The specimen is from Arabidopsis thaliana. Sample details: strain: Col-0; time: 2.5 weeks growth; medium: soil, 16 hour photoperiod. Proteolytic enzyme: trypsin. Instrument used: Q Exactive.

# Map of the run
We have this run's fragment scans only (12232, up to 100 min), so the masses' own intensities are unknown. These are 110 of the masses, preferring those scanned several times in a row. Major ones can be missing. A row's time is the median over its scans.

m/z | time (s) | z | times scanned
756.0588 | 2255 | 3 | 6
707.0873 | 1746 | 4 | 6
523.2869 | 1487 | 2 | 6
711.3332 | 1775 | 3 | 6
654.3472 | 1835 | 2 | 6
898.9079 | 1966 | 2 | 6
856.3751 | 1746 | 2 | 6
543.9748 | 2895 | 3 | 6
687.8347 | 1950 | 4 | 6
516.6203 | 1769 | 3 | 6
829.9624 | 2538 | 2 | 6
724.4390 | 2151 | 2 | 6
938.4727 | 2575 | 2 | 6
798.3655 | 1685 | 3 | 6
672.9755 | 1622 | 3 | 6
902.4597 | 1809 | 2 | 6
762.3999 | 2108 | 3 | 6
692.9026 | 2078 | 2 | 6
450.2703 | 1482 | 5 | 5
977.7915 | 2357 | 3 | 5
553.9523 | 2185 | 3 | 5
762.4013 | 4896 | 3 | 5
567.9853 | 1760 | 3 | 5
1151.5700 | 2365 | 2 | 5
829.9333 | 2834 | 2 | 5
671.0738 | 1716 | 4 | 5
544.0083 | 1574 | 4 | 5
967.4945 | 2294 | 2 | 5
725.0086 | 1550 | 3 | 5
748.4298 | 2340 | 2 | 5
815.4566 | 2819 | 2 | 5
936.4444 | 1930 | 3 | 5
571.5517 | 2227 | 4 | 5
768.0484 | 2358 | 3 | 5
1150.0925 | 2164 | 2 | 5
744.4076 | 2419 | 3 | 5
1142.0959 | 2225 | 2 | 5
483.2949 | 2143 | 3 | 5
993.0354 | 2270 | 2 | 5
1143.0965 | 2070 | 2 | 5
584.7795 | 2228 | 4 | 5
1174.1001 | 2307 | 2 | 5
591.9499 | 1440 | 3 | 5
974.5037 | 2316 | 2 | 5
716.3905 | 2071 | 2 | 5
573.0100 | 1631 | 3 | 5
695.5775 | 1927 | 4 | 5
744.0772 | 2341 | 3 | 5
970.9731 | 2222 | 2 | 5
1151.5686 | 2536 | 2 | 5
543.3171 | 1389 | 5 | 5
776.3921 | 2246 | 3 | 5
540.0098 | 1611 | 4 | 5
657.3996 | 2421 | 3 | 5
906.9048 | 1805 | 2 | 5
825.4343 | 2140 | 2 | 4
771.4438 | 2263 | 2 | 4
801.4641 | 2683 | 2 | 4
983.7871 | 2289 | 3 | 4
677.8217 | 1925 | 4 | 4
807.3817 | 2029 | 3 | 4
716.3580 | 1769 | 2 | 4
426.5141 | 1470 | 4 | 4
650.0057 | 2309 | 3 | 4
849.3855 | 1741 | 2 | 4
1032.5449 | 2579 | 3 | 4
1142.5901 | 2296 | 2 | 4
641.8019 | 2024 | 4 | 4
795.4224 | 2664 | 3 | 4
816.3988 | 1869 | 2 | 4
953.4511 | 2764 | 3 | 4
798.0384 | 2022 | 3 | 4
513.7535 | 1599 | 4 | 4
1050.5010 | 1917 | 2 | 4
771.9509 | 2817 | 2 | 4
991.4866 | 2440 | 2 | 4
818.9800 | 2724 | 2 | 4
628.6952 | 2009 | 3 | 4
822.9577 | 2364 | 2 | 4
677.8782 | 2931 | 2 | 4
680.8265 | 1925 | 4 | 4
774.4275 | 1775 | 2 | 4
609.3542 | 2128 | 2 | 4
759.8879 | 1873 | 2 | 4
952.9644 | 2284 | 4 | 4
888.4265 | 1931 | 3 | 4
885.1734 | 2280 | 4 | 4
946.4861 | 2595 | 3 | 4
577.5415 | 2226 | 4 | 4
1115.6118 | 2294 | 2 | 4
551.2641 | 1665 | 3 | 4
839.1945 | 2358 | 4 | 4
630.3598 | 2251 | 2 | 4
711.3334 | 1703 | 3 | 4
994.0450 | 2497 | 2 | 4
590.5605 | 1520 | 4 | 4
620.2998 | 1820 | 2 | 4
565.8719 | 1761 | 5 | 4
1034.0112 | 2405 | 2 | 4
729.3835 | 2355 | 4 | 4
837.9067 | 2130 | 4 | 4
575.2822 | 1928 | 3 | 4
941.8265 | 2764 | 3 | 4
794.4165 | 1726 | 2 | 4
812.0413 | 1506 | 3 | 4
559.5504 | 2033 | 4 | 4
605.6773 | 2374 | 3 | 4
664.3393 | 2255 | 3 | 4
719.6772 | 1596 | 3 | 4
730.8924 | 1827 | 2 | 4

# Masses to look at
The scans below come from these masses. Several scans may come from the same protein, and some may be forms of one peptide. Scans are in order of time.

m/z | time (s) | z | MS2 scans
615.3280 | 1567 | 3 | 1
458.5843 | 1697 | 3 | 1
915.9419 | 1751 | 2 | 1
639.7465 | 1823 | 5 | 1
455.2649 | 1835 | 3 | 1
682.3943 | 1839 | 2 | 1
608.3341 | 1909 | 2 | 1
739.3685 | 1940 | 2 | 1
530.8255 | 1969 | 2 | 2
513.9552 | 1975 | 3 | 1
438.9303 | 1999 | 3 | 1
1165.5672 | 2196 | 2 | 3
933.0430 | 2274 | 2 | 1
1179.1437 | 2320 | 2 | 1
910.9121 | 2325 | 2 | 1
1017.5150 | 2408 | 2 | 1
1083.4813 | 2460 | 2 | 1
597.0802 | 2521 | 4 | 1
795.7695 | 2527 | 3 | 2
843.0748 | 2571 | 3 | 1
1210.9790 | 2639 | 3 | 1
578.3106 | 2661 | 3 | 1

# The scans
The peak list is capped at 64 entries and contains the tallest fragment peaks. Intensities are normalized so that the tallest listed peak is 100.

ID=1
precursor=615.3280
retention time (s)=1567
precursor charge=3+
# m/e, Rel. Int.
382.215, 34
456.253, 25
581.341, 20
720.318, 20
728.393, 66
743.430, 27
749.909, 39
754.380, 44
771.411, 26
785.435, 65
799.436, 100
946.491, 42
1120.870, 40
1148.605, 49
Peak labels: [(799.436, "b(8)"), (728.393, "b(7)"), (785.435, "b(16)^2+"), (946.491, "b(9)"), (749.909, "b(15)^2+")]
Proposed sequence: ASIDK[Carbamidomethyl]GVAFANKPAAAAAN
Conf.: 35%
Alternative assignments: something unlisted, probability 65%
From: Malate dehydrogenase, chloroplastic (At3g47520, Q9SN86), if the peptide is right

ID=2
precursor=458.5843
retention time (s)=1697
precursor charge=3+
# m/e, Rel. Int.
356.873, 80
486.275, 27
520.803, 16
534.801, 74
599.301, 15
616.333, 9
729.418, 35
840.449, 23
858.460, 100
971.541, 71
Peak labels: none made
Proposed sequence: unknown

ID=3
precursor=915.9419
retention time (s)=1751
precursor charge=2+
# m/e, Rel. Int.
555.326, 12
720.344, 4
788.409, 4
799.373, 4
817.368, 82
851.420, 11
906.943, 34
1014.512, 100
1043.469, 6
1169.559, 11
Peak labels: [(1014.512, "y(8)"), (817.368, "b(7)"), (906.943, "p-H2O^2+"), (851.420, "y(14)^2+"), (1043.469, "b(9)"), (788.409, "y(6)")]
Proposed sequence: ERLSSEDPELLEEER
Conf.: 60%
Alternative assignments: something unlisted, probability 40%
From: Phosphoglucan phosphatase DSP4, chloroplastic (DSP4, Q9FEB5), if the peptide is right

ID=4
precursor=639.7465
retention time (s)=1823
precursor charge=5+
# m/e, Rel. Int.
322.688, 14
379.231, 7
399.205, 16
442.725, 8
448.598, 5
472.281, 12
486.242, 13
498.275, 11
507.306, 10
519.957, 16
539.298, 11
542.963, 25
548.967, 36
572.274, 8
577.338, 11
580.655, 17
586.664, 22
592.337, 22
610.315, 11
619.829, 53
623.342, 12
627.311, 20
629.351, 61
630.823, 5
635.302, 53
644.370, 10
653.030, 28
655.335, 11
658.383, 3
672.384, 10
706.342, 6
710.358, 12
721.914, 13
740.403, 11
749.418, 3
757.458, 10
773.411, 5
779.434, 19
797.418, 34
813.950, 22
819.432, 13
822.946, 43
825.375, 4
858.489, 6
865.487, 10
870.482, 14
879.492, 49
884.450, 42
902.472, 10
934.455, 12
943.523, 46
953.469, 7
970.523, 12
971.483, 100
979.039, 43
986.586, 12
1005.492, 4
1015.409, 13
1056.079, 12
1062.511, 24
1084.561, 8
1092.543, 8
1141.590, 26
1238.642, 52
Peak labels: [(971.483, "y(9)"), (629.351, "b(17)^3+"), (619.829, "y(12)^2+"), (1238.642, "y(12)"), (879.492, "b(16)^2+"), (943.523, "b(17)^2+"), (822.946, "b(15)^2+"), (979.039, "b(18)^2+"), (884.450, "y(8)"), (548.967, "b(15)^3+"), (797.418, "y(7)"), (653.030, "b(18)^3+"), (1141.590, "y(11)"), (586.664, "b(16)^3+"), (813.950, "b(15)-H2O^2+"), (627.311, "y(5)"), (779.434, "b(14)^2+"), (399.205, "y(3)"), (519.957, "b(14)^3+"), (870.482, "b(16)-H2O^2+"), (322.688, "b(6)^2+"), (486.242, "y(9)^2+"), (819.432, "y(16)^2+"), (721.914, "b(13)^2+"), (986.586, "b(9)"), (1056.079, "b(20)^2+"), (970.523, "b(18)-NH3^2+"), (710.358, "y(14)-H2O^2+"), (740.403, "y(6)"), (498.275, "y(4)"), (655.335, "y(13)^2+"), (644.370, "b(6)"), (672.384, "b(12)^2+"), (507.306, "b(5)"), (757.458, "b(7)"), (1084.561, "y(10)"), (572.274, "PPYVD internal"), (442.725, "y(8)^2+"), (953.469, "y(9)-H2O"), (379.231, "b(7)^2+"), (858.489, "b(8)"), (448.598, "b(12)^3+")]
Proposed sequence: RPVPGHITKPPYVDSLQAPGISSGLEVHDK
Conf.: 99%
Alternative assignments: none close
From: Methionine aminopeptidase 1D, chloroplastic/mitochondrial (MAP1D, Q9FV50)

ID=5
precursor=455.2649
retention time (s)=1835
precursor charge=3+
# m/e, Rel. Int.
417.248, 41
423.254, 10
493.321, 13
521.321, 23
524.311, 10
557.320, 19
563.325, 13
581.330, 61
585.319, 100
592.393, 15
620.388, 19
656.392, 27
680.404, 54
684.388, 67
Peak labels: [(585.319, "b(5)"), (684.388, "b(6)"), (581.330, "y(5)"), (680.404, "y(6)"), (417.248, "y(8)-NH3^2+"), (656.392, "a(6)"), (521.321, "b(5)-CH4SO"), (557.320, "a(5)"), (620.388, "b(6)-CH4SO"), (563.325, "y(5)-H2O"), (423.254, "y(3)"), (524.311, "y(4)")]
Proposed sequence: M[Oxidation]RLPAVVGTLYK
Conf.: 90%
Alternative assignments: none close
From: Phosphoglucan phosphatase DSP4, chloroplastic (DSP4, Q9FEB5)

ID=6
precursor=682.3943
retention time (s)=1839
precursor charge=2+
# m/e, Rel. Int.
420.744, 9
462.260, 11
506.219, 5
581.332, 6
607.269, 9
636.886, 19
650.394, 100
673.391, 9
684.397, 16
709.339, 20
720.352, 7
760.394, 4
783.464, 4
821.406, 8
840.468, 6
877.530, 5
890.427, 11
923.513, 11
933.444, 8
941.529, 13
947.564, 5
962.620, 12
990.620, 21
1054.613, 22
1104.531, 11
Peak labels: [(650.394, "p-CH4SO^2+"), (1054.613, "b(10)"), (990.620, "b(10)-CH4SO"), (684.397, "b(6)"), (941.529, "b(9)"), (923.513, "b(9)-H2O"), (462.260, "b(9)-H2O^2+"), (673.391, "p-H2O^2+"), (420.744, "b(8)^2+"), (581.332, "y(5)"), (947.564, "y(9)"), (877.530, "b(9)-CH4SO"), (783.464, "b(7)")]
Proposed sequence: M[Oxidation]RLPAVVGTLYK
Conf.: 99%
Alternative assignments: none close
From: Phosphoglucan phosphatase DSP4, chloroplastic (DSP4, Q9FEB5)

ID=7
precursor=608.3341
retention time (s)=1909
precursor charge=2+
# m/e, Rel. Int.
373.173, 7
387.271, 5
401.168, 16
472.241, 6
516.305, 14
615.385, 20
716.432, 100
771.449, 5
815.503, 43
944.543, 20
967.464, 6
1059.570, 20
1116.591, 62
Peak labels: [(716.432, "y(6)"), (1116.591, "y(10)"), (815.503, "y(7)"), (615.385, "y(5)"), (1059.570, "y(9)"), (944.543, "y(8)"), (401.168, "b(4)"), (373.173, "a(4)"), (387.271, "y(3)")]
Proposed sequence: VGDEVTVEVLR
Conf.: 99%
Alternative assignments: none close
From: Protease Do-like 1, chloroplastic (DEGP1, O22609)

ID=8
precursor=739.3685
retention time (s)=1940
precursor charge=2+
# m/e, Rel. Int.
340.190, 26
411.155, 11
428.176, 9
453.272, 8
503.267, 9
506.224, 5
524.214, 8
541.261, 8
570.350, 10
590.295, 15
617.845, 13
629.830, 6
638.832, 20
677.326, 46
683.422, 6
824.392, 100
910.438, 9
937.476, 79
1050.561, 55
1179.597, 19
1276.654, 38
Peak labels: [(824.392, "y(8)"), (937.476, "y(9)"), (1050.561, "y(10)"), (677.326, "y(7)"), (1276.654, "y(12)"), (340.190, "PEL internal"), (638.832, "y(12)^2+"), (1179.597, "y(11)"), (590.295, "y(6)"), (411.155, "b(4)-NH3"), (503.267, "y(5)"), (428.176, "b(4)"), (541.261, "b(5)"), (453.272, "PELL internal"), (629.830, "y(12)-H2O^2+")]
Proposed sequence: SNPELLFSSGSSPR
Conf.: 99%
Alternative assignments: none close
From: Uncharacterized protein F28P10.50 (F28P10.50, Q9SV45)

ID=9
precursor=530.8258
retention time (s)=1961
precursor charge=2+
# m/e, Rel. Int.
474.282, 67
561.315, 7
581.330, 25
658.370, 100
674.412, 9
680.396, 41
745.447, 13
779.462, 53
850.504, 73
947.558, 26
Peak labels: [(850.504, "y(8)"), (474.282, "y(9)^2+"), (779.462, "y(7)"), (680.396, "y(6)"), (947.558, "y(9)"), (581.330, "y(5)")]
Proposed sequence: LPAVVGTLYK
Conf.: 99%
Alternative assignments: none close
From: Phosphoglucan phosphatase DSP4, chloroplastic (DSP4, Q9FEB5)

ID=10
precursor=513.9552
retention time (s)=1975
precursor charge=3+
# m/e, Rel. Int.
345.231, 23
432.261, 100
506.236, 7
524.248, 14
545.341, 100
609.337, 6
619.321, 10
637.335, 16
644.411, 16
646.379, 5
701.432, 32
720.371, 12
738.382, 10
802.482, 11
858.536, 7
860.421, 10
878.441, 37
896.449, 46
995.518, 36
Peak labels: [(432.261, "y(4)"), (545.341, "y(5)"), (896.449, "b(9)"), (878.441, "b(9)-H2O"), (995.518, "b(10)"), (701.432, "y(7)"), (637.335, "b(6)"), (644.411, "y(6)"), (524.248, "b(5)"), (720.371, "b(7)-H2O"), (802.482, "y(8)"), (738.382, "b(7)"), (619.321, "b(6)-H2O"), (506.236, "b(5)-H2O"), (609.337, "a(6)")]
Proposed sequence: GLDHTLTTGVISGLR
Conf.: 99%
Alternative assignments: none close
From: Protease Do-like 1, chloroplastic (DEGP1, O22609)

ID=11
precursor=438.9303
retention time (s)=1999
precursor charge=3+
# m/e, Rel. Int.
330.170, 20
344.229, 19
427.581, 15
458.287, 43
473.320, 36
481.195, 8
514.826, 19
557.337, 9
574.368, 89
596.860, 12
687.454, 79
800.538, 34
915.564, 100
Peak labels: [(915.564, "y(8)"), (574.368, "y(5)"), (687.454, "y(6)"), (458.287, "y(8)^2+"), (473.320, "y(4)"), (800.538, "y(7)"), (514.826, "y(9)^2+"), (344.229, "y(6)^2+"), (557.337, "y(5)-NH3")]
Proposed sequence: NATIDILTGLKR
Conf.: 99%
Alternative assignments: none close
From: Phosphoglucan phosphatase DSP4, chloroplastic (DSP4, Q9FEB5)

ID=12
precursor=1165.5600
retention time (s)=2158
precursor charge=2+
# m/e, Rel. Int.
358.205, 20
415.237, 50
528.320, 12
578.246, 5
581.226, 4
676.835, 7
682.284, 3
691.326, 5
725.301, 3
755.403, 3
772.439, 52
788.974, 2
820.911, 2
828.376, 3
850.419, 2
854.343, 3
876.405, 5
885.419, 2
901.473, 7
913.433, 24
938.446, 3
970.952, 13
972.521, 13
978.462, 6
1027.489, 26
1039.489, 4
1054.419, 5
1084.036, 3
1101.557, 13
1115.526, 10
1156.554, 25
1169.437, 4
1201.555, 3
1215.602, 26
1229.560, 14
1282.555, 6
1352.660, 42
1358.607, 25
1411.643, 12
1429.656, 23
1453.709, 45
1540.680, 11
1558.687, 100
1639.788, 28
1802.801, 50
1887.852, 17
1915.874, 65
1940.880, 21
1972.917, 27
Peak labels: [(1558.687, "b(13)"), (1915.874, "b(16)"), (772.439, "y(7)"), (415.237, "y(4)"), (1802.801, "b(15)"), (1453.709, "y(13)"), (1352.660, "y(12)"), (1639.788, "y(14)"), (1972.917, "b(17)"), (1027.489, "y(18)^2+"), (1215.602, "y(11)"), (1156.554, "p-H2O^2+"), (1358.607, "b(11)"), (913.433, "y(16)^2+"), (1429.656, "b(12)"), (1940.880, "y(17)"), (358.205, "y(3)"), (1229.560, "b(10)"), (972.521, "y(9)"), (1101.557, "y(10)"), (970.952, "y(17)^2+"), (528.320, "y(5)"), (1411.643, "b(12)-H2O"), (1540.680, "b(13)-H2O"), (1115.526, "b(9)"), (901.473, "y(8)"), (676.835, "y(12)^2+"), (978.462, "b(8)"), (876.405, "y(15)-NH3^2+"), (691.326, "b(6)"), (1084.036, "y(19)^2+"), (755.403, "y(7)-NH3"), (828.376, "b(14)^2+")]
Proposed sequence: YIIDGEWTHNEAEPFIGPNK
Conf.: 99%
Alternative assignments: none close
From: Phosphoglucan phosphatase DSP4, chloroplastic (DSP4, Q9FEB5)

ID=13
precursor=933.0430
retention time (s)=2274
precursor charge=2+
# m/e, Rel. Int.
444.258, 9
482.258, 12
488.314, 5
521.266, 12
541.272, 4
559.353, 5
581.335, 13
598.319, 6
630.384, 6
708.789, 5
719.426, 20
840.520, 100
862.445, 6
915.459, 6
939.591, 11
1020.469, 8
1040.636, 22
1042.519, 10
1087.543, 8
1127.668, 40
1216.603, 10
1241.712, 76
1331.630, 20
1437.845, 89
Peak labels: [(840.520, "y(8)"), (1437.845, "y(14)"), (1241.712, "y(12)"), (1127.668, "y(11)"), (1040.636, "y(10)"), (719.426, "y(14)^2+"), (581.335, "PIAAEV internal"), (939.591, "y(9)"), (630.384, "y(6)"), (598.319, "PVNSTV internal"), (559.353, "y(5)"), (488.314, "y(4)")]
Proposed sequence: IISNPVNSTVPIAAEVLK
Conf.: 99%
Alternative assignments: none close
From: Malate dehydrogenase, chloroplastic (At3g47520, Q9SN86)

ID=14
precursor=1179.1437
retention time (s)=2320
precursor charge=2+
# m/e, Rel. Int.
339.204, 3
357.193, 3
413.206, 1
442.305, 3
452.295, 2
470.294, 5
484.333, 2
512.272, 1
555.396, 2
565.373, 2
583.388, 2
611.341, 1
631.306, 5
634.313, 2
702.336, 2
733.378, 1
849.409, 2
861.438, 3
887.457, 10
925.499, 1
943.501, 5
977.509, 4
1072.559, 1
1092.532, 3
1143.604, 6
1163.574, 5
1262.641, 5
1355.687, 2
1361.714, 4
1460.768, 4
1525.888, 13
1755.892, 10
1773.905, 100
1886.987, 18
Peak labels: none made
Proposed sequence: no peptide assigned
Seems to contain ions of: GVSLLLPTDVVVADKFAPDANSK (2+, m/z 1178.64): b(5) 470.294, y(6) 631.306, y(8) 849.409, y(9) 977.509, y(10) 1092.532, y(11) 1163.574, y(12) 1262.641, y(13) 1361.714, y(14) 1460.768, y(17) 1773.905, y(18) 1886.987

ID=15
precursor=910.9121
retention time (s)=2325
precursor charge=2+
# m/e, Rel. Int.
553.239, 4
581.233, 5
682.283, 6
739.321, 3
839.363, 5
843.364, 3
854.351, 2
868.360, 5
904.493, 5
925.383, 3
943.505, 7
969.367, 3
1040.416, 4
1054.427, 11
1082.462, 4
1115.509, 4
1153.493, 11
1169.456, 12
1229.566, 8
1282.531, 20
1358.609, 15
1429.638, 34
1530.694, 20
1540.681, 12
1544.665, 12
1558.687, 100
Against scan 12, this peptide measures about 509.30 Da lighter. Recurring here: that scan's b(9), b(10), b(11), b(12) and b(13). Moved by the same mass: scan 12's y(12) to 843.364 (y(7) here).
Peak labels: [(1558.687, "b(13)"), (1429.638, "b(12)"), (1530.694, "a(13)"), (1358.609, "b(11)"), (1544.665, "y(13)"), (1540.681, "b(13)-H2O"), (1229.566, "b(10)"), (1115.509, "b(9)"), (843.364, "y(7)")]
Proposed sequence: YIIDGEWTHNEAEPF
Conf.: 99%
Alternative assignments: none close
From: Phosphoglucan phosphatase DSP4, chloroplastic (DSP4, Q9FEB5)

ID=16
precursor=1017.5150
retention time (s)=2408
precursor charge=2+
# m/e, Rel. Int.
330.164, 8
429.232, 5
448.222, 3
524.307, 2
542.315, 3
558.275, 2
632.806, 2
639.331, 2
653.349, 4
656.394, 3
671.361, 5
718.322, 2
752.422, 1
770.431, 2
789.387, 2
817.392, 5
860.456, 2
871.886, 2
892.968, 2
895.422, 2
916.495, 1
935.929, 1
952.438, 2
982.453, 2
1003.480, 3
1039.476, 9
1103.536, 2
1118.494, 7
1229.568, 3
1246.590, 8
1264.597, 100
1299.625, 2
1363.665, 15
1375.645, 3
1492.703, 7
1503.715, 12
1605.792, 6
Peak labels: [(1264.597, "y(12)"), (1363.665, "y(13)"), (1039.476, "y(10)"), (330.164, "b(3)"), (1246.590, "y(12)-H2O"), (1492.703, "y(14)"), (1605.792, "y(15)"), (429.232, "b(4)"), (671.361, "b(6)"), (653.349, "b(6)-H2O"), (448.222, "y(3)"), (542.315, "b(5)"), (524.307, "b(5)-H2O"), (895.422, "y(8)"), (632.806, "y(12)^2+"), (770.431, "b(7)"), (982.453, "y(9)"), (752.422, "b(7)-H2O")]
Proposed sequence: TLDVLEVPQGSGSGFVWDK
Conf.: 99%
Alternative assignments: none close
From: Protease Do-like 1, chloroplastic (DEGP1, O22609)

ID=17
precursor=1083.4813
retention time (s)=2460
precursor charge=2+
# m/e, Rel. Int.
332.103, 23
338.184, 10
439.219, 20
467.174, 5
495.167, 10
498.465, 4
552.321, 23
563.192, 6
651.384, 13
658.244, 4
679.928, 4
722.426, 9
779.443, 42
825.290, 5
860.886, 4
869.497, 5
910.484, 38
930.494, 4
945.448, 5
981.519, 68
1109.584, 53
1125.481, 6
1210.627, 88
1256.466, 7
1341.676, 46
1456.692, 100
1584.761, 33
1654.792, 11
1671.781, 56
Peak labels: [(1456.692, "y(13)"), (1210.627, "y(11)"), (981.519, "y(9)"), (1671.781, "y(15)"), (1109.584, "y(10)"), (1341.676, "y(12)"), (779.443, "y(7)"), (910.484, "y(8)"), (1584.761, "y(14)"), (332.103, "b(3)"), (552.321, "y(4)"), (651.384, "y(5)"), (338.184, "y(2)"), (495.167, "b(4)"), (722.426, "y(6)"), (1256.466, "b(11)"), (825.290, "b(7)")]
Proposed sequence: SDEYSQDMTQAMGAVLTYR
Conf.: 99%
Alternative assignments: none close
From: Phosphoglucan phosphatase DSP4, chloroplastic (DSP4, Q9FEB5)

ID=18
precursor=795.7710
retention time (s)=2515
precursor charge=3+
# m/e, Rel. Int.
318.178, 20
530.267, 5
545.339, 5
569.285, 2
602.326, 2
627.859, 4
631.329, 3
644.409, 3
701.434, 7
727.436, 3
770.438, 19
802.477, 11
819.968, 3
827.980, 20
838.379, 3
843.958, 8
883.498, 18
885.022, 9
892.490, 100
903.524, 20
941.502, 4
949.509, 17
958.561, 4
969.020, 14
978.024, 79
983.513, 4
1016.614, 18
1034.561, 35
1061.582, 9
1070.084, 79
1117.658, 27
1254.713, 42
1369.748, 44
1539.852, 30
Compared with scan 10, this peptide measures about 845.45 Da heavier. The peaks in common include that scan's y(5), y(6), y(7) and y(8).
Peak labels: [(892.490, "y(17)^2+"), (1070.084, "y(21)^2+"), (978.024, "y(19)^2+"), (1369.748, "y(13)"), (1254.713, "y(12)"), (1034.561, "y(20)^2+"), (1539.852, "y(15)"), (1117.658, "y(11)"), (318.178, "b(3)"), (903.524, "y(9)"), (770.438, "y(15)^2+"), (1016.614, "y(10)"), (883.498, "y(17)-H2O^2+"), (949.509, "y(18)^2+"), (969.020, "b(19)-NH3^2+"), (802.477, "y(8)"), (1061.582, "y(21)-NH3^2+"), (843.958, "y(16)^2+"), (701.434, "y(7)"), (545.339, "y(5)"), (627.859, "y(12)^2+"), (644.409, "y(6)"), (602.326, "b(6)")]
Proposed sequence: VFAIGNPFGLDHTLTTGVISGLR
Conf.: 99%
Alternative assignments: none close
From: Protease Do-like 1, chloroplastic (DEGP1, O22609)

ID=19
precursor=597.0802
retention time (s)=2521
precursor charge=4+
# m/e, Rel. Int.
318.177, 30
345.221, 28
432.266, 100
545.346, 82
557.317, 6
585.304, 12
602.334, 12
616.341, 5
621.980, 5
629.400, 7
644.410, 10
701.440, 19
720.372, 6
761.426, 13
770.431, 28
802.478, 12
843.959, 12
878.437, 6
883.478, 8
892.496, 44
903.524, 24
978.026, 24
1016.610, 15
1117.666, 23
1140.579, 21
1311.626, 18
Same neutral mass as scan 18, at another charge and at about the same time. The peaks in common include scan 18's y(8), y(9), y(10), y(11), y(15)^2+, y(16)^2+, y(17)^2+ and y(19)^2+.
Peak labels: [(545.346, "y(5)"), (892.496, "y(17)^2+"), (318.177, "b(3)"), (770.431, "y(15)^2+"), (345.221, "y(3)"), (978.026, "y(19)^2+"), (903.524, "y(9)"), (1117.666, "y(11)"), (701.440, "y(7)"), (1016.610, "y(10)"), (761.426, "y(15)-H2O^2+"), (843.959, "y(16)^2+"), (602.334, "b(6)"), (802.478, "y(8)"), (585.304, "b(6)-NH3"), (644.410, "y(6)"), (883.478, "y(17)-H2O^2+")]
Proposed sequence: VFAIGNPFGLDHTLTTGVISGLR
Conf.: 99%
Alternative assignments: none close
From: Protease Do-like 1, chloroplastic (DEGP1, O22609)

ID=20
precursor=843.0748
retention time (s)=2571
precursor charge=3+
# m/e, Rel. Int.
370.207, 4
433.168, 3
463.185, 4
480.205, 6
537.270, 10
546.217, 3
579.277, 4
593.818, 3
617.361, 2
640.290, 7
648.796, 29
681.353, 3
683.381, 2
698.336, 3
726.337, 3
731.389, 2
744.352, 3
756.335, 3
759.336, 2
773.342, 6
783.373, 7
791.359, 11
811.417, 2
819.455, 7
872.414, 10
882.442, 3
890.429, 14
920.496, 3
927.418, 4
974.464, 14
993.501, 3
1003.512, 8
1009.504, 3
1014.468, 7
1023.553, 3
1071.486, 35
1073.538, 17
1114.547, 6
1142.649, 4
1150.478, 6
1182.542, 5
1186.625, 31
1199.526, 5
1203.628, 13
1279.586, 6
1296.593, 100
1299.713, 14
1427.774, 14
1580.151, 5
Peak labels: [(1296.593, "y(12)"), (1071.486, "y(10)"), (648.796, "y(12)^2+"), (890.429, "b(8)"), (974.464, "y(18)-NH3^2+"), (791.359, "b(7)"), (872.414, "b(8)-H2O"), (1003.512, "b(9)"), (1014.468, "y(9)"), (640.290, "y(12)-NH3^2+"), (783.373, "y(6)"), (773.342, "b(7)-H2O"), (1114.547, "b(10)-H2O"), (480.205, "y(3)"), (1199.526, "y(11)"), (927.418, "y(8)"), (579.277, "y(4)"), (463.185, "y(3)-NH3"), (546.217, "b(5)-NH3"), (726.337, "y(5)"), (698.336, "y(13)^2+")]
Proposed sequence: QDAFTLDVLEVPQGSGSGFVW[Dioxidation]DK
Conf.: 90%
Alternative assignments: none close
From: Protease Do-like 1, chloroplastic (DEGP1, O22609)

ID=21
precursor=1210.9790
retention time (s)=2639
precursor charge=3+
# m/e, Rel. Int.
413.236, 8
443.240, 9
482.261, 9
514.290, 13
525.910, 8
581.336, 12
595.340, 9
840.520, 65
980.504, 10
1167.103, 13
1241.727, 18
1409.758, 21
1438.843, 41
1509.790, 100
Peak labels: [(1509.790, "y(28)^2+"), (840.520, "y(8)"), (1409.758, "y(26)^2+"), (1241.727, "y(12)"), (514.290, "b(5)"), (581.336, "PIAAEV internal"), (595.340, "b(6)-H2O"), (482.261, "PIAAE internal")]
Proposed sequence: TLVEAVAENC[Carbamidomethyl]PNAFIHIISNPVNSTVPIAAEVLK
Conf.: 60%
Alternative assignments: something unlisted, probability 40%
From: Malate dehydrogenase, chloroplastic (At3g47520, Q9SN86), if the peptide is right

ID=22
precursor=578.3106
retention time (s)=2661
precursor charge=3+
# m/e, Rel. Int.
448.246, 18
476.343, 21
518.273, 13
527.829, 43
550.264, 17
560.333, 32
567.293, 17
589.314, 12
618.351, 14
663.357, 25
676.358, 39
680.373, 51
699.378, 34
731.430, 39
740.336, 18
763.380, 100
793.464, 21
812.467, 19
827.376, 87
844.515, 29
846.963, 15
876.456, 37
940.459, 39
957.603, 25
Peak labels: [(763.380, "y(7)-CH4SO"), (827.376, "y(7)"), (680.373, "b(7)"), (940.459, "y(8)"), (663.357, "b(7)-NH3"), (793.464, "b(8)"), (740.336, "y(6)"), (550.264, "b(6)-NH3"), (567.293, "b(6)"), (518.273, "y(9)-H2O^2+"), (589.314, "y(5)-CH4SO")]
Proposed sequence: NANPVALLLSSAM[Oxidation]M[Oxidation]LR
Conf.: 90%
Alternative assignments: none close
From: Isocitrate dehydrogenase [NAD] regulatory subunit 2, mitochondrial (IDH2, P93032)

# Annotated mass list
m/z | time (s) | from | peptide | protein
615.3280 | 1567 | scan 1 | ASIDK[Carbamidomethyl]GVAFANKPAAAAAN (only a guess) | At3g47520, if the peptide is right
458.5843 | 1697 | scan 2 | unlabelled | -
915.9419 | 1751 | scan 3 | ERLSSEDPELLEEER (uncertain) | DSP4, if the peptide is right
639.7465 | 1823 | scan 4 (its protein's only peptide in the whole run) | RPVPGHITKPPYVDSLQAPGISSGLEVHDK | MAP1D (rests on one peptide)
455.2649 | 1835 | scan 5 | M[Oxidation]RLPAVVGTLYK | DSP4
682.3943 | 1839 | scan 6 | M[Oxidation]RLPAVVGTLYK | DSP4
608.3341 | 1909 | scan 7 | VGDEVTVEVLR | DEGP1
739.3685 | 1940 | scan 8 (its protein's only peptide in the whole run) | SNPELLFSSGSSPR | F28P10.50 (rests on one peptide)
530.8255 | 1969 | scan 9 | LPAVVGTLYK | DSP4
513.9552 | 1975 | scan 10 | GLDHTLTTGVISGLR | DEGP1
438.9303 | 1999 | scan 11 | NATIDILTGLKR | DSP4
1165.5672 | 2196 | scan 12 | YIIDGEWTHNEAEPFIGPNK | DSP4
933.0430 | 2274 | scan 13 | IISNPVNSTVPIAAEVLK | At3g47520
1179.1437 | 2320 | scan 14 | unlabelled | -
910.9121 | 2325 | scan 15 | YIIDGEWTHNEAEPF | DSP4
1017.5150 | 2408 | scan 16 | TLDVLEVPQGSGSGFVWDK | DEGP1
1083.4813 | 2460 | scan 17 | SDEYSQDMTQAMGAVLTYR | DSP4
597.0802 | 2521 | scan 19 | VFAIGNPFGLDHTLTTGVISGLR | DEGP1
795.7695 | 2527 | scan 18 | VFAIGNPFGLDHTLTTGVISGLR | DEGP1
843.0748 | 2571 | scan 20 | QDAFTLDVLEVPQGSGSGFVW[Dioxidation]DK | DEGP1
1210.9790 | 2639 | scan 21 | TLVEAVAENC[Carbamidomethyl]PNAFIHIISNPVNSTVPIAAEVLK (uncertain) | At3g47520, if the peptide is right
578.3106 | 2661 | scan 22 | NANPVALLLSSAM[Oxidation]M[Oxidation]LR | IDH2

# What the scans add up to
- Scans 5, 6, 9, 11, 12, 15 and 17: 6 peptides of Phosphoglucan phosphatase DSP4, chloroplastic (DSP4, Q9FEB5). These scans cover residues 73-91, 174-185, 243-254 and 308-327 of its 379 residues. Scan 3 may belong here too.
- Scans 7, 10, 16, 18, 19 and 20: 5 peptides of Protease Do-like 1, chloroplastic (DEGP1, O22609). These scans cover residues 142-164, 233-255 and 411-421 of its 439 residues.